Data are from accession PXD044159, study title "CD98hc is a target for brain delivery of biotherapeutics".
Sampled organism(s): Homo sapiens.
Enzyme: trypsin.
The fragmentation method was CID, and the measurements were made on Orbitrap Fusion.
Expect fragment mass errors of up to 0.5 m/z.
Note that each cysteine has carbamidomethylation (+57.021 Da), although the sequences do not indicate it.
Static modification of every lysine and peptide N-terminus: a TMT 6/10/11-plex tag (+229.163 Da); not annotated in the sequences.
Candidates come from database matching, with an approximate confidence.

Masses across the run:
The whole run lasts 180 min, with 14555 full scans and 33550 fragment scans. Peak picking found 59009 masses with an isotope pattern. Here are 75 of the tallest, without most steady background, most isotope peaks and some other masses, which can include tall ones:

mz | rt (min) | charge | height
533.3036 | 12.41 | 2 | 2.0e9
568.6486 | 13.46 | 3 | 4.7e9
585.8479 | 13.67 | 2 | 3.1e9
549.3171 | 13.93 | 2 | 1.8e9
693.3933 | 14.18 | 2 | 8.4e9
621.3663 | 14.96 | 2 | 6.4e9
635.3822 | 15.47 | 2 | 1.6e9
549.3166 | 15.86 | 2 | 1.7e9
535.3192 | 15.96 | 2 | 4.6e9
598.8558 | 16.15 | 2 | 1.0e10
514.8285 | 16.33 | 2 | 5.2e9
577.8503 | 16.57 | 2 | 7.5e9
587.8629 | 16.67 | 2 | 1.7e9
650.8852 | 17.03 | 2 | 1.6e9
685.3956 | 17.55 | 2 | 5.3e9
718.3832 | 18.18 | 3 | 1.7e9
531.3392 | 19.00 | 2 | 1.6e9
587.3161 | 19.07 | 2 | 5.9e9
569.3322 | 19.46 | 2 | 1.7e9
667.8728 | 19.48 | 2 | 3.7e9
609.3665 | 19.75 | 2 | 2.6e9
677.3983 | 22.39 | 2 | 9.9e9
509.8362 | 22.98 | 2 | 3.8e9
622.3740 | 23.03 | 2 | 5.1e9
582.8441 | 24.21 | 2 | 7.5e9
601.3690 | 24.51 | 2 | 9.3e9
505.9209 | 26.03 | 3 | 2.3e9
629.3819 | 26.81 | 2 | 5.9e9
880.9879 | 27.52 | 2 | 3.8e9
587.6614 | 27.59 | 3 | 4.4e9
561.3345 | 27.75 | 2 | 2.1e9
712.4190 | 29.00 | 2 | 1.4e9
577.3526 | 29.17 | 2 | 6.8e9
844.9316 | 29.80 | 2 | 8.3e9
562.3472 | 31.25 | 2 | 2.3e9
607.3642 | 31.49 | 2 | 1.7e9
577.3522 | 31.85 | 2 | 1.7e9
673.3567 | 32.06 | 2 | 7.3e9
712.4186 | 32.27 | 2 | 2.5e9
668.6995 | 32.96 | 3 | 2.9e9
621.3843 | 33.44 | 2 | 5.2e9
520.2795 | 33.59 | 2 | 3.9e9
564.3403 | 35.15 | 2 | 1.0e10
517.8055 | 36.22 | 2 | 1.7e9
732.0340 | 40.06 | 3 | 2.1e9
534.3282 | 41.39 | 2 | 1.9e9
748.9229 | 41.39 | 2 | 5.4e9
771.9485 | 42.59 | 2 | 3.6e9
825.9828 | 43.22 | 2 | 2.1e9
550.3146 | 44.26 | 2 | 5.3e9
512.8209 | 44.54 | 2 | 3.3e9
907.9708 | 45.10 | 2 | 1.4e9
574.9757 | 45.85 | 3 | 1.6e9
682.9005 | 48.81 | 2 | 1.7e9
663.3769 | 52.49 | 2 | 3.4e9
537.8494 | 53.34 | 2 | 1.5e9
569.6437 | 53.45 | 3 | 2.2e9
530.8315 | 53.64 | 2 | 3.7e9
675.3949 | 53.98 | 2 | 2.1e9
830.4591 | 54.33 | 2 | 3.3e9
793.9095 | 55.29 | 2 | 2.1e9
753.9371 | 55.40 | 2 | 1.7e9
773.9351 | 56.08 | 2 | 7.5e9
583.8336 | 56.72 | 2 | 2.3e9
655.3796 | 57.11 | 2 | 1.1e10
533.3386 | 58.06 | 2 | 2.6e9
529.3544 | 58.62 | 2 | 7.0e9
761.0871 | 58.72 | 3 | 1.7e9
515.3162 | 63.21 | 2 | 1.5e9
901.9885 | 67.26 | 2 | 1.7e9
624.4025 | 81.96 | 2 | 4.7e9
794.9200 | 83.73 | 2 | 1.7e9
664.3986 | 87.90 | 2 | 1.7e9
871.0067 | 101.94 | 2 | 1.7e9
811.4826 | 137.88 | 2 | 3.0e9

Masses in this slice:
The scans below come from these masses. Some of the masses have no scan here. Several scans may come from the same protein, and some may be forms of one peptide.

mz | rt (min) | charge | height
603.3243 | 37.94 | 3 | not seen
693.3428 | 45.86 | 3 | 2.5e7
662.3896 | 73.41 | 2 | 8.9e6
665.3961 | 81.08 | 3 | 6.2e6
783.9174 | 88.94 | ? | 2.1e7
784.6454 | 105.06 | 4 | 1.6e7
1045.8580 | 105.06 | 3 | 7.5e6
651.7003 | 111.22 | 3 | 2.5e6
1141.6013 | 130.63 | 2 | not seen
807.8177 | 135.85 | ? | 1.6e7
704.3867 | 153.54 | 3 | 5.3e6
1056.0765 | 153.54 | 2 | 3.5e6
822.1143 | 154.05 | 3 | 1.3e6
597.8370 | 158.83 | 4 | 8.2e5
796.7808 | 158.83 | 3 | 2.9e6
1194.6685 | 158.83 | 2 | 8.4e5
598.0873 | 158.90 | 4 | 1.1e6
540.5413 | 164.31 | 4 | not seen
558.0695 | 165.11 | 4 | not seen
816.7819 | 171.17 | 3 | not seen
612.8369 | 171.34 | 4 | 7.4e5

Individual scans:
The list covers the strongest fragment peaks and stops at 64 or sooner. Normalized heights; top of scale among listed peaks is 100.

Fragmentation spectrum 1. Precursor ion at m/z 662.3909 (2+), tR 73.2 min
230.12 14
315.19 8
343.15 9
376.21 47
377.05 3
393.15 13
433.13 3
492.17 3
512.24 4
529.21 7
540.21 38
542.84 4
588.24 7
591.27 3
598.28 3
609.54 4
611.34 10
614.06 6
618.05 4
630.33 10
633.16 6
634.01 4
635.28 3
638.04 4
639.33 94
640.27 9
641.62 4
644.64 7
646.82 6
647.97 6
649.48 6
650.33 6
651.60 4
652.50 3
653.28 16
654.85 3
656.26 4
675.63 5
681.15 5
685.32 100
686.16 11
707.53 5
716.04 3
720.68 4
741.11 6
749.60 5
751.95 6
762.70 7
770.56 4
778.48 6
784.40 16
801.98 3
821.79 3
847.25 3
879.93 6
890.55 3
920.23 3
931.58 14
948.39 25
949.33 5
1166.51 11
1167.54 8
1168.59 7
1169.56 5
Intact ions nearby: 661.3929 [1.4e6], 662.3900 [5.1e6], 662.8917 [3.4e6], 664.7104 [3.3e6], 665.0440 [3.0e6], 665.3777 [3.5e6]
Peptide call: YFVPPDK, probability 95%
Protein: Pyruvate dehydrogenase phosphatase regulatory subunit, mitochondrial (PDPR, Q8NCN5)
Peaks accounted for:
* 343.15 = y4²⁺
* 376.21 = y1
* 377.05 = y1 isotope
* 393.15 = b1
* 512.24 = a2
* 540.21 = b2
* 588.24 = y3
* 611.34 = a3
* 639.33 = b3
* 640.27 = b3 isotope
* 653.28 = p-H2O²⁺
* 685.32 = y4
* 686.16 = y4 isotope
* 784.40 = y5
* 931.58 = y6
* 948.39 = b6
* 949.33 = b6 isotope

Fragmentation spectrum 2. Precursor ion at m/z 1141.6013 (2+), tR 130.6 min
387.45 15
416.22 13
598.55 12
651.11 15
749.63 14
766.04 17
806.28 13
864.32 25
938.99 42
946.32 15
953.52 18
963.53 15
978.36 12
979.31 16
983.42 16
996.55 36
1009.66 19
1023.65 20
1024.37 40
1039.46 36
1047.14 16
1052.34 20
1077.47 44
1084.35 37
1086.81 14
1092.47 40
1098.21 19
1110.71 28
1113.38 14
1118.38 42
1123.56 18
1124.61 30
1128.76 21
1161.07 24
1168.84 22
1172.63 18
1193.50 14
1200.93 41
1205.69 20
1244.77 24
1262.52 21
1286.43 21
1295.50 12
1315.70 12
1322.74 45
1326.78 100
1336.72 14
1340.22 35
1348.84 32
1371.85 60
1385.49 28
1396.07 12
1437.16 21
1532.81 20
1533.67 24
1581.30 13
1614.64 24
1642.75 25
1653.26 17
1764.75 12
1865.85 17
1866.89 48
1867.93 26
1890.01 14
Peptide call: SVPGYNVMILDDNMQK, probability 99%
Protein: Acyl-CoA synthetase short-chain family member 3, mitochondrial (ACSS3, Q9H6R3)
Peaks accounted for:
* 416.22 = b2
* 864.32 = y5
* 946.32 = b7
* 979.31 = y6
* 983.42 = y15²⁺
* 1077.47 = b8
* 1092.47 = y7
* 1172.63 = b9-H2O
* 1205.69 = y8
* 1336.72 = y9
* 1533.67 = b12
* 1866.89 = y14
* 1867.93 = y14 isotope

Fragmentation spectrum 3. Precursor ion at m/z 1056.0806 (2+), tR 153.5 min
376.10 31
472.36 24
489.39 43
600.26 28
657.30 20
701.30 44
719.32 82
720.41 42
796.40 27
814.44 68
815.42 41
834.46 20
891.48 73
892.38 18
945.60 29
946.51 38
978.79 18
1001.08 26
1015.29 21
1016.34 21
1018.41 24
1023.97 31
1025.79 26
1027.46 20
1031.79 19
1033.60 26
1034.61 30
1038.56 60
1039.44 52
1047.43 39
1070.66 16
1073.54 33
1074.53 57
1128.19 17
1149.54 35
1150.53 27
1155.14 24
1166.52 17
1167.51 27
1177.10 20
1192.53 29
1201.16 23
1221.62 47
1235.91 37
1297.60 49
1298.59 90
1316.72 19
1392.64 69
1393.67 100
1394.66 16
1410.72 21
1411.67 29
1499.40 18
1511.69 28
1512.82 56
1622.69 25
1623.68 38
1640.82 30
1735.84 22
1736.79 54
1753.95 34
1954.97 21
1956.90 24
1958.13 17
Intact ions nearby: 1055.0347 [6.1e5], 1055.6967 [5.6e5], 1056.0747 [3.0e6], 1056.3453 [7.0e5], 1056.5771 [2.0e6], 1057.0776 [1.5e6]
Peptide call: EIQTLMQFGDTEIK, probability 99%
Protein: Heat shock 70 kDa protein 12A (HSPA12A, O43301)
Peaks accounted for:
* 376.10 = y1
* 472.36 = b2 or y2-NH3
* 489.39 = y2
* 600.26 = b3
* 701.30 = b4
* 719.32 = y4
* 720.41 = y4 isotope
* 796.40 = b5-H2O
* 814.44 = b5
* 815.42 = b5 isotope
* 834.46 = y5
* 891.48 = y6
* 892.38 = y6 isotope
* 945.60 = b6
* 1038.56 = y7
* 1047.43 = p-H2O²⁺
* 1073.54 = b7
* 1149.54 = y8-NH3
* 1150.53 = y8-NH3 isotope
* 1166.52 = y8
* 1297.60 = y9
* 1392.64 = b10
* 1393.67 = y10-NH3
* 1394.66 = y10-NH3 isotope
* 1410.72 = y10
* 1511.69 = y11
* 1622.69 = b12
* 1735.84 = b13

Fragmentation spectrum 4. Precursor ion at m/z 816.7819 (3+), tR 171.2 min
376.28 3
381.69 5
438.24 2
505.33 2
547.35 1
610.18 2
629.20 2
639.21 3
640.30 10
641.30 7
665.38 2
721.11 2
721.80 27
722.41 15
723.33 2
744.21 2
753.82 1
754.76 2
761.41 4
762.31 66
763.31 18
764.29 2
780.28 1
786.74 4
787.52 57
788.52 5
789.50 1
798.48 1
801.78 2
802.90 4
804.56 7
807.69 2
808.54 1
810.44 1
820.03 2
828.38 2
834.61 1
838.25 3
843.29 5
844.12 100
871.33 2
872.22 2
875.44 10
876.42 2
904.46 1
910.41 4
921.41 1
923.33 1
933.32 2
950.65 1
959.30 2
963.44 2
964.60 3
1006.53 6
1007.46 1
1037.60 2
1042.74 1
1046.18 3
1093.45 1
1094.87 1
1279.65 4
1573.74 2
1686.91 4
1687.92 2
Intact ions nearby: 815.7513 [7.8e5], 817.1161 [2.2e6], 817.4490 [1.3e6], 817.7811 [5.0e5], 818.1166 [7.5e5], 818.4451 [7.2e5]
Peptide call: AIGAVPLIQ[Deamidated]GEYMIPCEK, probability 98%
Protein: Cathepsin D (CTSD, P07339)
Peaks accounted for:
* 376.28 = y1
* 381.69 = y4²⁺
* 438.24 = y5²⁺
* 640.30 = b11²⁺
* 665.38 = y3
* 721.80 = b12²⁺
* 762.31 = y4
* 763.31 = y4 isotope
* 787.52 = b13²⁺
* 844.12 = b14²⁺
* 875.44 = y5
* 876.42 = y5 isotope
* 964.60 = b8
* 1006.53 = y6
* 1007.46 = y6 isotope
* 1279.65 = b11
* 1686.91 = b14
* 1687.92 = b14 isotope

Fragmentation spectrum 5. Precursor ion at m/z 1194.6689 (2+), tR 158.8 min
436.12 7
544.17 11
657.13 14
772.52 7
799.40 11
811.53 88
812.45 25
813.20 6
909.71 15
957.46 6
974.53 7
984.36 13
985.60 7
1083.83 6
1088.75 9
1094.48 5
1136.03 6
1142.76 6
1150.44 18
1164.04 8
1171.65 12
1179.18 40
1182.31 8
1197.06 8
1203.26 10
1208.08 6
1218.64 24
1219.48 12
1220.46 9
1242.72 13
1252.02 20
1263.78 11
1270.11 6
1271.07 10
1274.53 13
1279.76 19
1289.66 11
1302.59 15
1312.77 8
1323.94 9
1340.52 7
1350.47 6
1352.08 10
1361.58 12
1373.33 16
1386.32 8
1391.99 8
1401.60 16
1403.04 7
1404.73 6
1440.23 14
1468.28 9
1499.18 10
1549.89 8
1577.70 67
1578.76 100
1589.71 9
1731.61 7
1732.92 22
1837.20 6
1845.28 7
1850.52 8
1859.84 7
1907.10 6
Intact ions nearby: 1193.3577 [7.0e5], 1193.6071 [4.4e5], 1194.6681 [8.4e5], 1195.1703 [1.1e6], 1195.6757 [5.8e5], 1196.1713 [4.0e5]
Peptide call: AQDLPMVTSELYPPQLK, probability 90%
Protein: Isoform 2 of Extended synaptotagmin-1 (ESYT1, Q9BSJ8-2)
Peaks accounted for:
* 544.17 = b3
* 657.13 = b4
* 811.53 = y5
* 812.45 = y5 isotope
* 957.46 = y6-NH3
* 974.53 = y6
* 984.36 = b7
* 1404.73 = y10
* 1577.70 = b12

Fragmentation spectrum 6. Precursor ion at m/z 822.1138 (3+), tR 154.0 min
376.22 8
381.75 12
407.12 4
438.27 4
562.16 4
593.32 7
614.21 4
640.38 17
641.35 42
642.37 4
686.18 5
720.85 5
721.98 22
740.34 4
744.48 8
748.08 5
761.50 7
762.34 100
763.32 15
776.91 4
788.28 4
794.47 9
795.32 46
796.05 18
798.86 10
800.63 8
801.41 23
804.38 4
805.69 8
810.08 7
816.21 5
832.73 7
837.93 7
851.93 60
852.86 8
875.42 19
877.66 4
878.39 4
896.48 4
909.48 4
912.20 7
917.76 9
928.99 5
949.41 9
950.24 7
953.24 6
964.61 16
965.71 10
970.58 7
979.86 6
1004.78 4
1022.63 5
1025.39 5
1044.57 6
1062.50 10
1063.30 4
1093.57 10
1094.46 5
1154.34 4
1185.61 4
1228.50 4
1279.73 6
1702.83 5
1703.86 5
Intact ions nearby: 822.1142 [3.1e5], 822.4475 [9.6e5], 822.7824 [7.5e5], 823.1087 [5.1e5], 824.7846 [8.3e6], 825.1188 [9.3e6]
Against scan 4, the neutral mass is about 16.00 Da heavier. Shared peaks include that scan's b11, b11²⁺, b12²⁺, y1, y4, y4²⁺, y5 and y5²⁺. Shifted by that mass, divided by the ion's charge: scan 4's b13²⁺ to 795.32, b14 to 1702.83, b14²⁺ to 851.93.
Peptide call: AIGAVPLIQ[Deamidated]GEYM[Oxidation]IPCEK, probability 70%
Protein: Cathepsin D (CTSD, P07339), if the peptide is right
Peaks accounted for:
* 376.22 = y1
* 381.75 = y4²⁺
* 438.27 = y5²⁺
* 593.32 = y7²⁺
* 640.38 = b11²⁺
* 641.35 = b5
* 642.37 = b5 isotope
* 686.18 = y9²⁺
* 721.98 = b12²⁺
* 762.34 = y4
* 763.32 = y4 isotope
* 795.32 = b13²⁺
* 798.86 = y11-NH3²⁺ or y11-H2O²⁺
* 851.93 = b14²⁺
* 875.42 = y5
* 964.61 = b8
* 965.71 = b8 isotope
* 1093.57 = b9
* 1094.46 = b9 isotope
* 1185.61 = y7
* 1279.73 = b11
* 1702.83 = b14
* 1703.86 = b14 isotope

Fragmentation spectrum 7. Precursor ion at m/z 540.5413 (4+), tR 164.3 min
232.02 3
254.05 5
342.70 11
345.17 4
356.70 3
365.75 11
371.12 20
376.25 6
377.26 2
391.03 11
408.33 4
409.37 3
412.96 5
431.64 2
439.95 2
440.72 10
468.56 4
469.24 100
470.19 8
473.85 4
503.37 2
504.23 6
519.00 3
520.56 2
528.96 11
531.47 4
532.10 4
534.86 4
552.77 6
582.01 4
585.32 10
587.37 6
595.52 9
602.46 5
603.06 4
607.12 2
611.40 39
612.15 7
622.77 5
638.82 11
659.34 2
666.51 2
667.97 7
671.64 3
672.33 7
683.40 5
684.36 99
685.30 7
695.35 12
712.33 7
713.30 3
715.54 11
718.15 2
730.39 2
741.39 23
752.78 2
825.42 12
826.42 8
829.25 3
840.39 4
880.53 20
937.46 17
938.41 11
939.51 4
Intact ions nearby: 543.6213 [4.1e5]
Peptide call: DYFGLLFQESPEQK, probability 99%
Protein: Band 4.1-like protein 2 (EPB41L2, O43491)
Peaks accounted for:
* 345.17 = b1
* 365.75 = y4²⁺
* 376.25 = y1
* 377.26 = y1 isotope
* 504.23 = y2
* 528.96 = y7-H2O²⁺
* 611.40 = y8²⁺
* 667.97 = y9²⁺
* 684.36 = a4
* 715.54 = b10²⁺ or y10-H2O²⁺
* 730.39 = y4
* 825.42 = b5

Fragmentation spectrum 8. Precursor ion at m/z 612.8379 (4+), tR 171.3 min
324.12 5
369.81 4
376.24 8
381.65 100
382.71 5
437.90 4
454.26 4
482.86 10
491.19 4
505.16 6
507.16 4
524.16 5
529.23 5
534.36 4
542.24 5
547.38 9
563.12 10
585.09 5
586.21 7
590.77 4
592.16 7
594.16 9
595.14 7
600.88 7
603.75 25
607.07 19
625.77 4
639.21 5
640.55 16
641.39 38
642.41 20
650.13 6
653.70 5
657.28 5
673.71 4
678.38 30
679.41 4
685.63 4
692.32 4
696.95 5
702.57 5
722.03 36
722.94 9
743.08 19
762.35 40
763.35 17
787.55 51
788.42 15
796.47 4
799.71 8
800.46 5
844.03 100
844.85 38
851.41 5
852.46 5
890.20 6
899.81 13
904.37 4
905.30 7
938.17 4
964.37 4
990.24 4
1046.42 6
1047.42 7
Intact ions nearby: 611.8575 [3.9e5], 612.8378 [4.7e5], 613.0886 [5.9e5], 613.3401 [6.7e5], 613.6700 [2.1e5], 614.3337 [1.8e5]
The same neutral mass as scan 4, at another charge and at about the same time. Shared peaks include scan 4's b11²⁺, b12²⁺, b13²⁺, b14²⁺, y1, y4 and y4²⁺.
Peptide call: AIGAVPLIQ[Deamidated]GEYMIPCEK, probability 98%
Protein: Cathepsin D (CTSD, P07339)
Peaks accounted for:
* 376.24 = y1
* 381.65 = y4²⁺
* 482.86 = b8²⁺
* 505.16 = y2
* 542.24 = b4
* 547.38 = b9²⁺
* 640.55 = b11²⁺
* 641.39 = b5
* 642.41 = b5 isotope
* 678.38 = y9²⁺
* 722.03 = b12²⁺
* 743.08 = y10²⁺
* 762.35 = y4
* 763.35 = y4 isotope
* 787.55 = b13²⁺
* 799.71 = y11²⁺
* 844.03 = b14²⁺
* 851.41 = b7

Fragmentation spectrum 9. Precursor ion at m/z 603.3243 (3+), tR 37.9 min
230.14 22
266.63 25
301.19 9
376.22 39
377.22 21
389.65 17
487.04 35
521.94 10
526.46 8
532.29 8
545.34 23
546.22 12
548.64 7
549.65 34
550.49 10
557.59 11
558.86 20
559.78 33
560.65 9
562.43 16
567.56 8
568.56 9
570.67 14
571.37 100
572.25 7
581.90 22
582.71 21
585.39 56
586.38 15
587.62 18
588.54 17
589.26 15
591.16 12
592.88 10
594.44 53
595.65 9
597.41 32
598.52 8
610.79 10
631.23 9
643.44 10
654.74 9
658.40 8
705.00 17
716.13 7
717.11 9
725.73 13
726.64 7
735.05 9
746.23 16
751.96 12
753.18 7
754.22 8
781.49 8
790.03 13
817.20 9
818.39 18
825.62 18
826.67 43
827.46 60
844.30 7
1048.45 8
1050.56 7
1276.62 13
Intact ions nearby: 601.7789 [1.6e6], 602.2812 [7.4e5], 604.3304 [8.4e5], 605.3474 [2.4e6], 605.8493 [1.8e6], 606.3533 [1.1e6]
Peptide call: AVANMQGEMDRK, probability 98%
Protein: Zinc finger MYND domain-containing protein 11 (ZMYND11, Q15326)
Peaks accounted for:
* 301.19 = b1
* 376.22 = y1
* 532.29 = y2
* 585.39 = b4
* 586.38 = b4 isotope
* 597.41 = p-H2O³⁺
* 705.00 = y10²⁺
* 717.11 = b11²⁺
* 754.22 = y11²⁺
* 844.30 = b6
* 1276.62 = b10

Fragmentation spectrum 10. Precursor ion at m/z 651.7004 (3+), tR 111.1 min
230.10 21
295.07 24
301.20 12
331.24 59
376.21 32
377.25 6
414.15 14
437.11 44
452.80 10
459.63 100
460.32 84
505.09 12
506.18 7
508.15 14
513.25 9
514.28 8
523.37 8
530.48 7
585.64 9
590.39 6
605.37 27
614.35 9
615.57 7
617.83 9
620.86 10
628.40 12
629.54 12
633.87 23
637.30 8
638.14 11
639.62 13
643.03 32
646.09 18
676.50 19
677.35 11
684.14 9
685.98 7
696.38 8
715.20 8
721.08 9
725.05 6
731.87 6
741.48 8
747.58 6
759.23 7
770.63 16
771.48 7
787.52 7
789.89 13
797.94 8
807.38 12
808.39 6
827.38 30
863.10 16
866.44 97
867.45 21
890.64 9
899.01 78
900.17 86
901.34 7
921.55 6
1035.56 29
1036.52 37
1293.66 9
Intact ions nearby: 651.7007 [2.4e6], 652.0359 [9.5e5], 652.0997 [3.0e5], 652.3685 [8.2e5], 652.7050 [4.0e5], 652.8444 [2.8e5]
Peptide call: AIVYMIDAADREK, probability 99%
Protein: ADP-ribosylation factor-like protein 8B (ARL8B, Q9NVJ2)
Peaks accounted for:
* 301.20 = b1
* 331.24 = y3²⁺
* 376.21 = y1
* 377.25 = y1 isotope
* 414.15 = b2
* 459.63 = y6²⁺
* 505.09 = y2
* 513.25 = b3
* 639.62 = y9²⁺
* 676.50 = b4
* 721.08 = y10²⁺
* 725.05 = b11²⁺
* 770.63 = y11²⁺
* 789.89 = b12²⁺
* 807.38 = b5
* 808.39 = b5 isotope
* 827.38 = y12²⁺
* 1035.56 = b7

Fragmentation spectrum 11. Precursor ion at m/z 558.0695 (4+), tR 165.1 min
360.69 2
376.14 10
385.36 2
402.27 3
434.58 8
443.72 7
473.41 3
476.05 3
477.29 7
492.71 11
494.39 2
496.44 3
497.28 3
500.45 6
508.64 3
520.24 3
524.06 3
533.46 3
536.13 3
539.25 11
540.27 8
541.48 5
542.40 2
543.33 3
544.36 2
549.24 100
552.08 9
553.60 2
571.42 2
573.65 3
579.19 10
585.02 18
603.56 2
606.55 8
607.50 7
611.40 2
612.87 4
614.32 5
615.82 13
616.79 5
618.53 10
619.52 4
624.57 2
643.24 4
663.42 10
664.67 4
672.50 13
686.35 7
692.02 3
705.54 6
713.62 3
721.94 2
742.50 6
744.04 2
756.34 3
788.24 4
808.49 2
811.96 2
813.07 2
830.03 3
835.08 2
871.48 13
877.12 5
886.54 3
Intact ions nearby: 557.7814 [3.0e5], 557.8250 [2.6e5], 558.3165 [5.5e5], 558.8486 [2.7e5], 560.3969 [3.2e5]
Peptide call: DLLDTVLPHLYNETK, probability 99%
Protein: Cullin-associated NEDD8-dissociated protein 1 (CAND1, Q86VP6)
Peaks accounted for:
* 376.14 = y1
* 477.29 = y2
* 549.24 = b8²⁺
* 571.42 = b3
* 606.55 = y3
* 615.82 = y8²⁺
* 663.42 = y9-H2O²⁺
* 672.50 = y9²⁺
* 686.35 = b4

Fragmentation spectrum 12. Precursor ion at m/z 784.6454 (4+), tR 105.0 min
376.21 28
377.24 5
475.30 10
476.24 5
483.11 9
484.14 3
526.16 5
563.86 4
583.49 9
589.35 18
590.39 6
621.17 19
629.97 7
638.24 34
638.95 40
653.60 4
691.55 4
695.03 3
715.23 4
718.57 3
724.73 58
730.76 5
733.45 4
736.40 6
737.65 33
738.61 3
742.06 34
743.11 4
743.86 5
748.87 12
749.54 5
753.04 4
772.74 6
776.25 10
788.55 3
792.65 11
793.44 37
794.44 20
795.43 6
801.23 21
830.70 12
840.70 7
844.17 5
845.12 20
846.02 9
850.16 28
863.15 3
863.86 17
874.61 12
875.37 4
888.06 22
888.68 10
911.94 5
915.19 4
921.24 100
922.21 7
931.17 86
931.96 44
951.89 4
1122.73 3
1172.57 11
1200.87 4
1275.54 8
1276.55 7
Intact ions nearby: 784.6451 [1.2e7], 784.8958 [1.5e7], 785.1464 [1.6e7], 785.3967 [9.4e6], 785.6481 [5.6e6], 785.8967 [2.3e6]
Peptide call: LMYEHNLQRTACNMTYGSFGGVK, probability 90%
Protein: Protein PTHB1 (BBS9, Q3SYG4)
Peaks accounted for:
* 376.21 = y1
* 377.24 = y1 isotope
* 475.30 = y2
* 589.35 = y4
* 590.39 = y4 isotope
* 638.24 = y10²⁺
* 736.40 = y5
* 888.06 = b21³⁺ or y21³⁺
* 931.17 = b13²⁺
* 1275.54 = y10
* 1276.55 = y10 isotope

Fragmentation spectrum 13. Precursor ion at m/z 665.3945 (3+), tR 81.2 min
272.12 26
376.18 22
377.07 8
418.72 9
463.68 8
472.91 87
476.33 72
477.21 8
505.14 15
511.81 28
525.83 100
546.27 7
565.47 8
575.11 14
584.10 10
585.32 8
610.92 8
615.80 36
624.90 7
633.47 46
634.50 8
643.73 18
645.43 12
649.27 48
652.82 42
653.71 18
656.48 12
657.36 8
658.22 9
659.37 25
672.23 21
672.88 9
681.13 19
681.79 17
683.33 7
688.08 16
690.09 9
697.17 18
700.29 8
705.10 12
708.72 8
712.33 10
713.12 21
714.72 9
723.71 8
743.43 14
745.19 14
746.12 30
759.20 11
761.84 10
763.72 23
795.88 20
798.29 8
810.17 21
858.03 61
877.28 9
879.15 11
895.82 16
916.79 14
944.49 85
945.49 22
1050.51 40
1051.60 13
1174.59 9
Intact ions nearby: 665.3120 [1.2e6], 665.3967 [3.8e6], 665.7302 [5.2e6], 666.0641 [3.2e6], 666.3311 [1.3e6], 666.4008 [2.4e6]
Peptide call: LVHSAVDVPTIQEK, probability 99%
Protein: Zinc finger MYND domain-containing protein 11 (ZMYND11, Q15326)
Peaks accounted for:
* 376.18 = y1
* 377.07 = y1 isotope
* 418.72 = b6²⁺
* 472.91 = y6²⁺
* 476.33 = b7²⁺
* 505.14 = y2
* 525.83 = b8²⁺
* 565.47 = b9-H2O²⁺
* 615.80 = b10-H2O²⁺
* 624.90 = b10²⁺
* 633.47 = y3
* 634.50 = y3 isotope
* 659.37 = p-H2O³⁺
* 681.79 = b11²⁺
* 708.72 = y11²⁺
* 810.17 = b13²⁺
* 944.49 = y6
* 945.49 = y6 isotope
* 1050.51 = b8
* 1051.60 = b8 isotope

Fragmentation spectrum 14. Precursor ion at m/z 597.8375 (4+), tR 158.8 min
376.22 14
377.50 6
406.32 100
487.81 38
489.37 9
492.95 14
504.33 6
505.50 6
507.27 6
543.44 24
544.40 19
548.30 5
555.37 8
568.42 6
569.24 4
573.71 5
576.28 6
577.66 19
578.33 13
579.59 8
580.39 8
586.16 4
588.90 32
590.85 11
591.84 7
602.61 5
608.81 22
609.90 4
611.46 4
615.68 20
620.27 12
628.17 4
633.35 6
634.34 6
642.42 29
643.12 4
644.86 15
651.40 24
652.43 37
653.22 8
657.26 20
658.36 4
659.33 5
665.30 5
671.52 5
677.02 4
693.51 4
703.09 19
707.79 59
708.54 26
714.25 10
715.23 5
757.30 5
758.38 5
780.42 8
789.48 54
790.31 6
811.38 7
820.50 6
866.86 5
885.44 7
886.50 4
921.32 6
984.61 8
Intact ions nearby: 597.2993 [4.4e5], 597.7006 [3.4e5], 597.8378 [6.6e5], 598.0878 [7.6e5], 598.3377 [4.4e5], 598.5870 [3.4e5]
The same neutral mass as scan 5, at another charge and at about the same time. The peaks in common include scan 5's b4, b7 and y5.
Peptide call: AQDLPMVTSELYPPQLK, probability 99%
Protein: Isoform 2 of Extended synaptotagmin-1 (ESYT1, Q9BSJ8-2)
Peaks accounted for:
* 376.22 = y1
* 406.32 = y5²⁺
* 487.81 = y6²⁺
* 489.37 = y2
* 543.44 = b8²⁺
* 608.81 = y8²⁺
* 642.42 = b10-H2O²⁺
* 651.40 = b10²⁺
* 652.43 = y9²⁺
* 657.26 = b4
* 658.36 = b4 isotope
* 703.09 = y10²⁺
* 707.79 = b11²⁺
* 714.25 = y4
* 715.23 = y4 isotope
* 780.42 = b12-H2O²⁺
* 789.48 = b12²⁺
* 811.38 = y5
* 885.44 = b6
* 984.61 = b7

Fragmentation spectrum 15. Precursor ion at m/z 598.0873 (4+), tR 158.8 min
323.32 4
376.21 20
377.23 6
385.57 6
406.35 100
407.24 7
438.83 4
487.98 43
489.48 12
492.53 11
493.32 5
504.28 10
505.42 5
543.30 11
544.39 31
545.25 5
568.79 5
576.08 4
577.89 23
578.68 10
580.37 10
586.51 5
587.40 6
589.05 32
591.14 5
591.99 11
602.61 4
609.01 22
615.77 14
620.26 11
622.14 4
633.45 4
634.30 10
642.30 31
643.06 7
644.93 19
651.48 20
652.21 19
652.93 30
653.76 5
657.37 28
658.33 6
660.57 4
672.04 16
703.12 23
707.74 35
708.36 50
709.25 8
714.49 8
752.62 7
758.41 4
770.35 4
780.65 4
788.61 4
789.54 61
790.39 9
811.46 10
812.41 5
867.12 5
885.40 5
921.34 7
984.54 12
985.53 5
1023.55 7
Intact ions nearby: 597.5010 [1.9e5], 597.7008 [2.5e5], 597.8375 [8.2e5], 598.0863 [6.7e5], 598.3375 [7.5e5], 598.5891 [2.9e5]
Peptide call: AQDLPMVTSELYPPQLK isolated at M+1, probability 99%
Protein: Isoform 2 of Extended synaptotagmin-1 (ESYT1, Q9BSJ8-2)
Peaks accounted for:
* 376.21 = y1
* 377.23 = y1 isotope
* 406.35 = y5²⁺
* 487.98 = y6²⁺
* 489.48 = y2
* 543.30 = b8²⁺
* 544.39 = b3
* 545.25 = b3 isotope
* 577.89 = b9-H2O²⁺
* 609.01 = y8²⁺
* 642.30 = b10-H2O²⁺
* 651.48 = b10²⁺
* 652.21 = y9²⁺
* 657.37 = b4
* 658.33 = b4 isotope
* 703.12 = y10²⁺
* 708.36 = b11²⁺
* 714.49 = y4
* 752.62 = y11²⁺
* 789.54 = b12²⁺
* 811.46 = y5
* 812.41 = y5 isotope
* 885.40 = b6
* 984.54 = b7
* 985.53 = b7 isotope

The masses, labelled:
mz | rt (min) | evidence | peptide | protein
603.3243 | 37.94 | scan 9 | AVANMQGEMDRK | ZMYND11
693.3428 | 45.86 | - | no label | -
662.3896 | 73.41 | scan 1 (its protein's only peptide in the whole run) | YFVPPDK | PDPR (rests on one peptide)
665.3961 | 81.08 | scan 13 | LVHSAVDVPTIQEK | ZMYND11
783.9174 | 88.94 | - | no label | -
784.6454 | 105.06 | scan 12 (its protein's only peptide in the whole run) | LMYEHNLQRTACNMTYGSFGGVK | BBS9 (rests on one peptide)
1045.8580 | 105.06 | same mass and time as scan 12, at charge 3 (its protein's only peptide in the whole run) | LMYEHNLQRTACNMTYGSFGGVK | BBS9 (rests on one peptide)
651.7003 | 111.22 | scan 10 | AIVYMIDAADREK | ARL8B
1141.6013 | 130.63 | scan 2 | SVPGYNVMILDDNMQK | ACSS3
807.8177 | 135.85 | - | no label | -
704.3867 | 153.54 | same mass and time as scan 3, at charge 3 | EIQTLMQFGDTEIK | HSPA12A
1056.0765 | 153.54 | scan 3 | EIQTLMQFGDTEIK | HSPA12A
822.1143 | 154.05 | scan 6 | AIGAVPLIQ[Deamidated]GEYM[Oxidation]IPCEK (uncertain) | CTSD, if the peptide is right
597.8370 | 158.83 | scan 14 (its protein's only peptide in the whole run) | AQDLPMVTSELYPPQLK | ESYT1 (rests on one peptide)
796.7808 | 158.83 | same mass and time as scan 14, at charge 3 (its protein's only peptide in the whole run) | AQDLPMVTSELYPPQLK | ESYT1 (rests on one peptide)
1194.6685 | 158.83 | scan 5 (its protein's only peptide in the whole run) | AQDLPMVTSELYPPQLK | ESYT1 (rests on one peptide)
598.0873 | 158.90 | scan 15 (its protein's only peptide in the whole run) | AQDLPMVTSELYPPQLK isolated at M+1 | ESYT1 (rests on one peptide)
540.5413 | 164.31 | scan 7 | DYFGLLFQESPEQK | EPB41L2
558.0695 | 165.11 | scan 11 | DLLDTVLPHLYNETK | CAND1
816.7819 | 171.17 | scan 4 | AIGAVPLIQ[Deamidated]GEYMIPCEK | CTSD
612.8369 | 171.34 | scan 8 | AIGAVPLIQ[Deamidated]GEYMIPCEK | CTSD

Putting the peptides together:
- Scans 9 and 13: 2 peptides of Zinc finger MYND domain-containing protein 11 (ZMYND11, Q15326). These scans cover residues 191-204 and 516-527 of its 602 residues.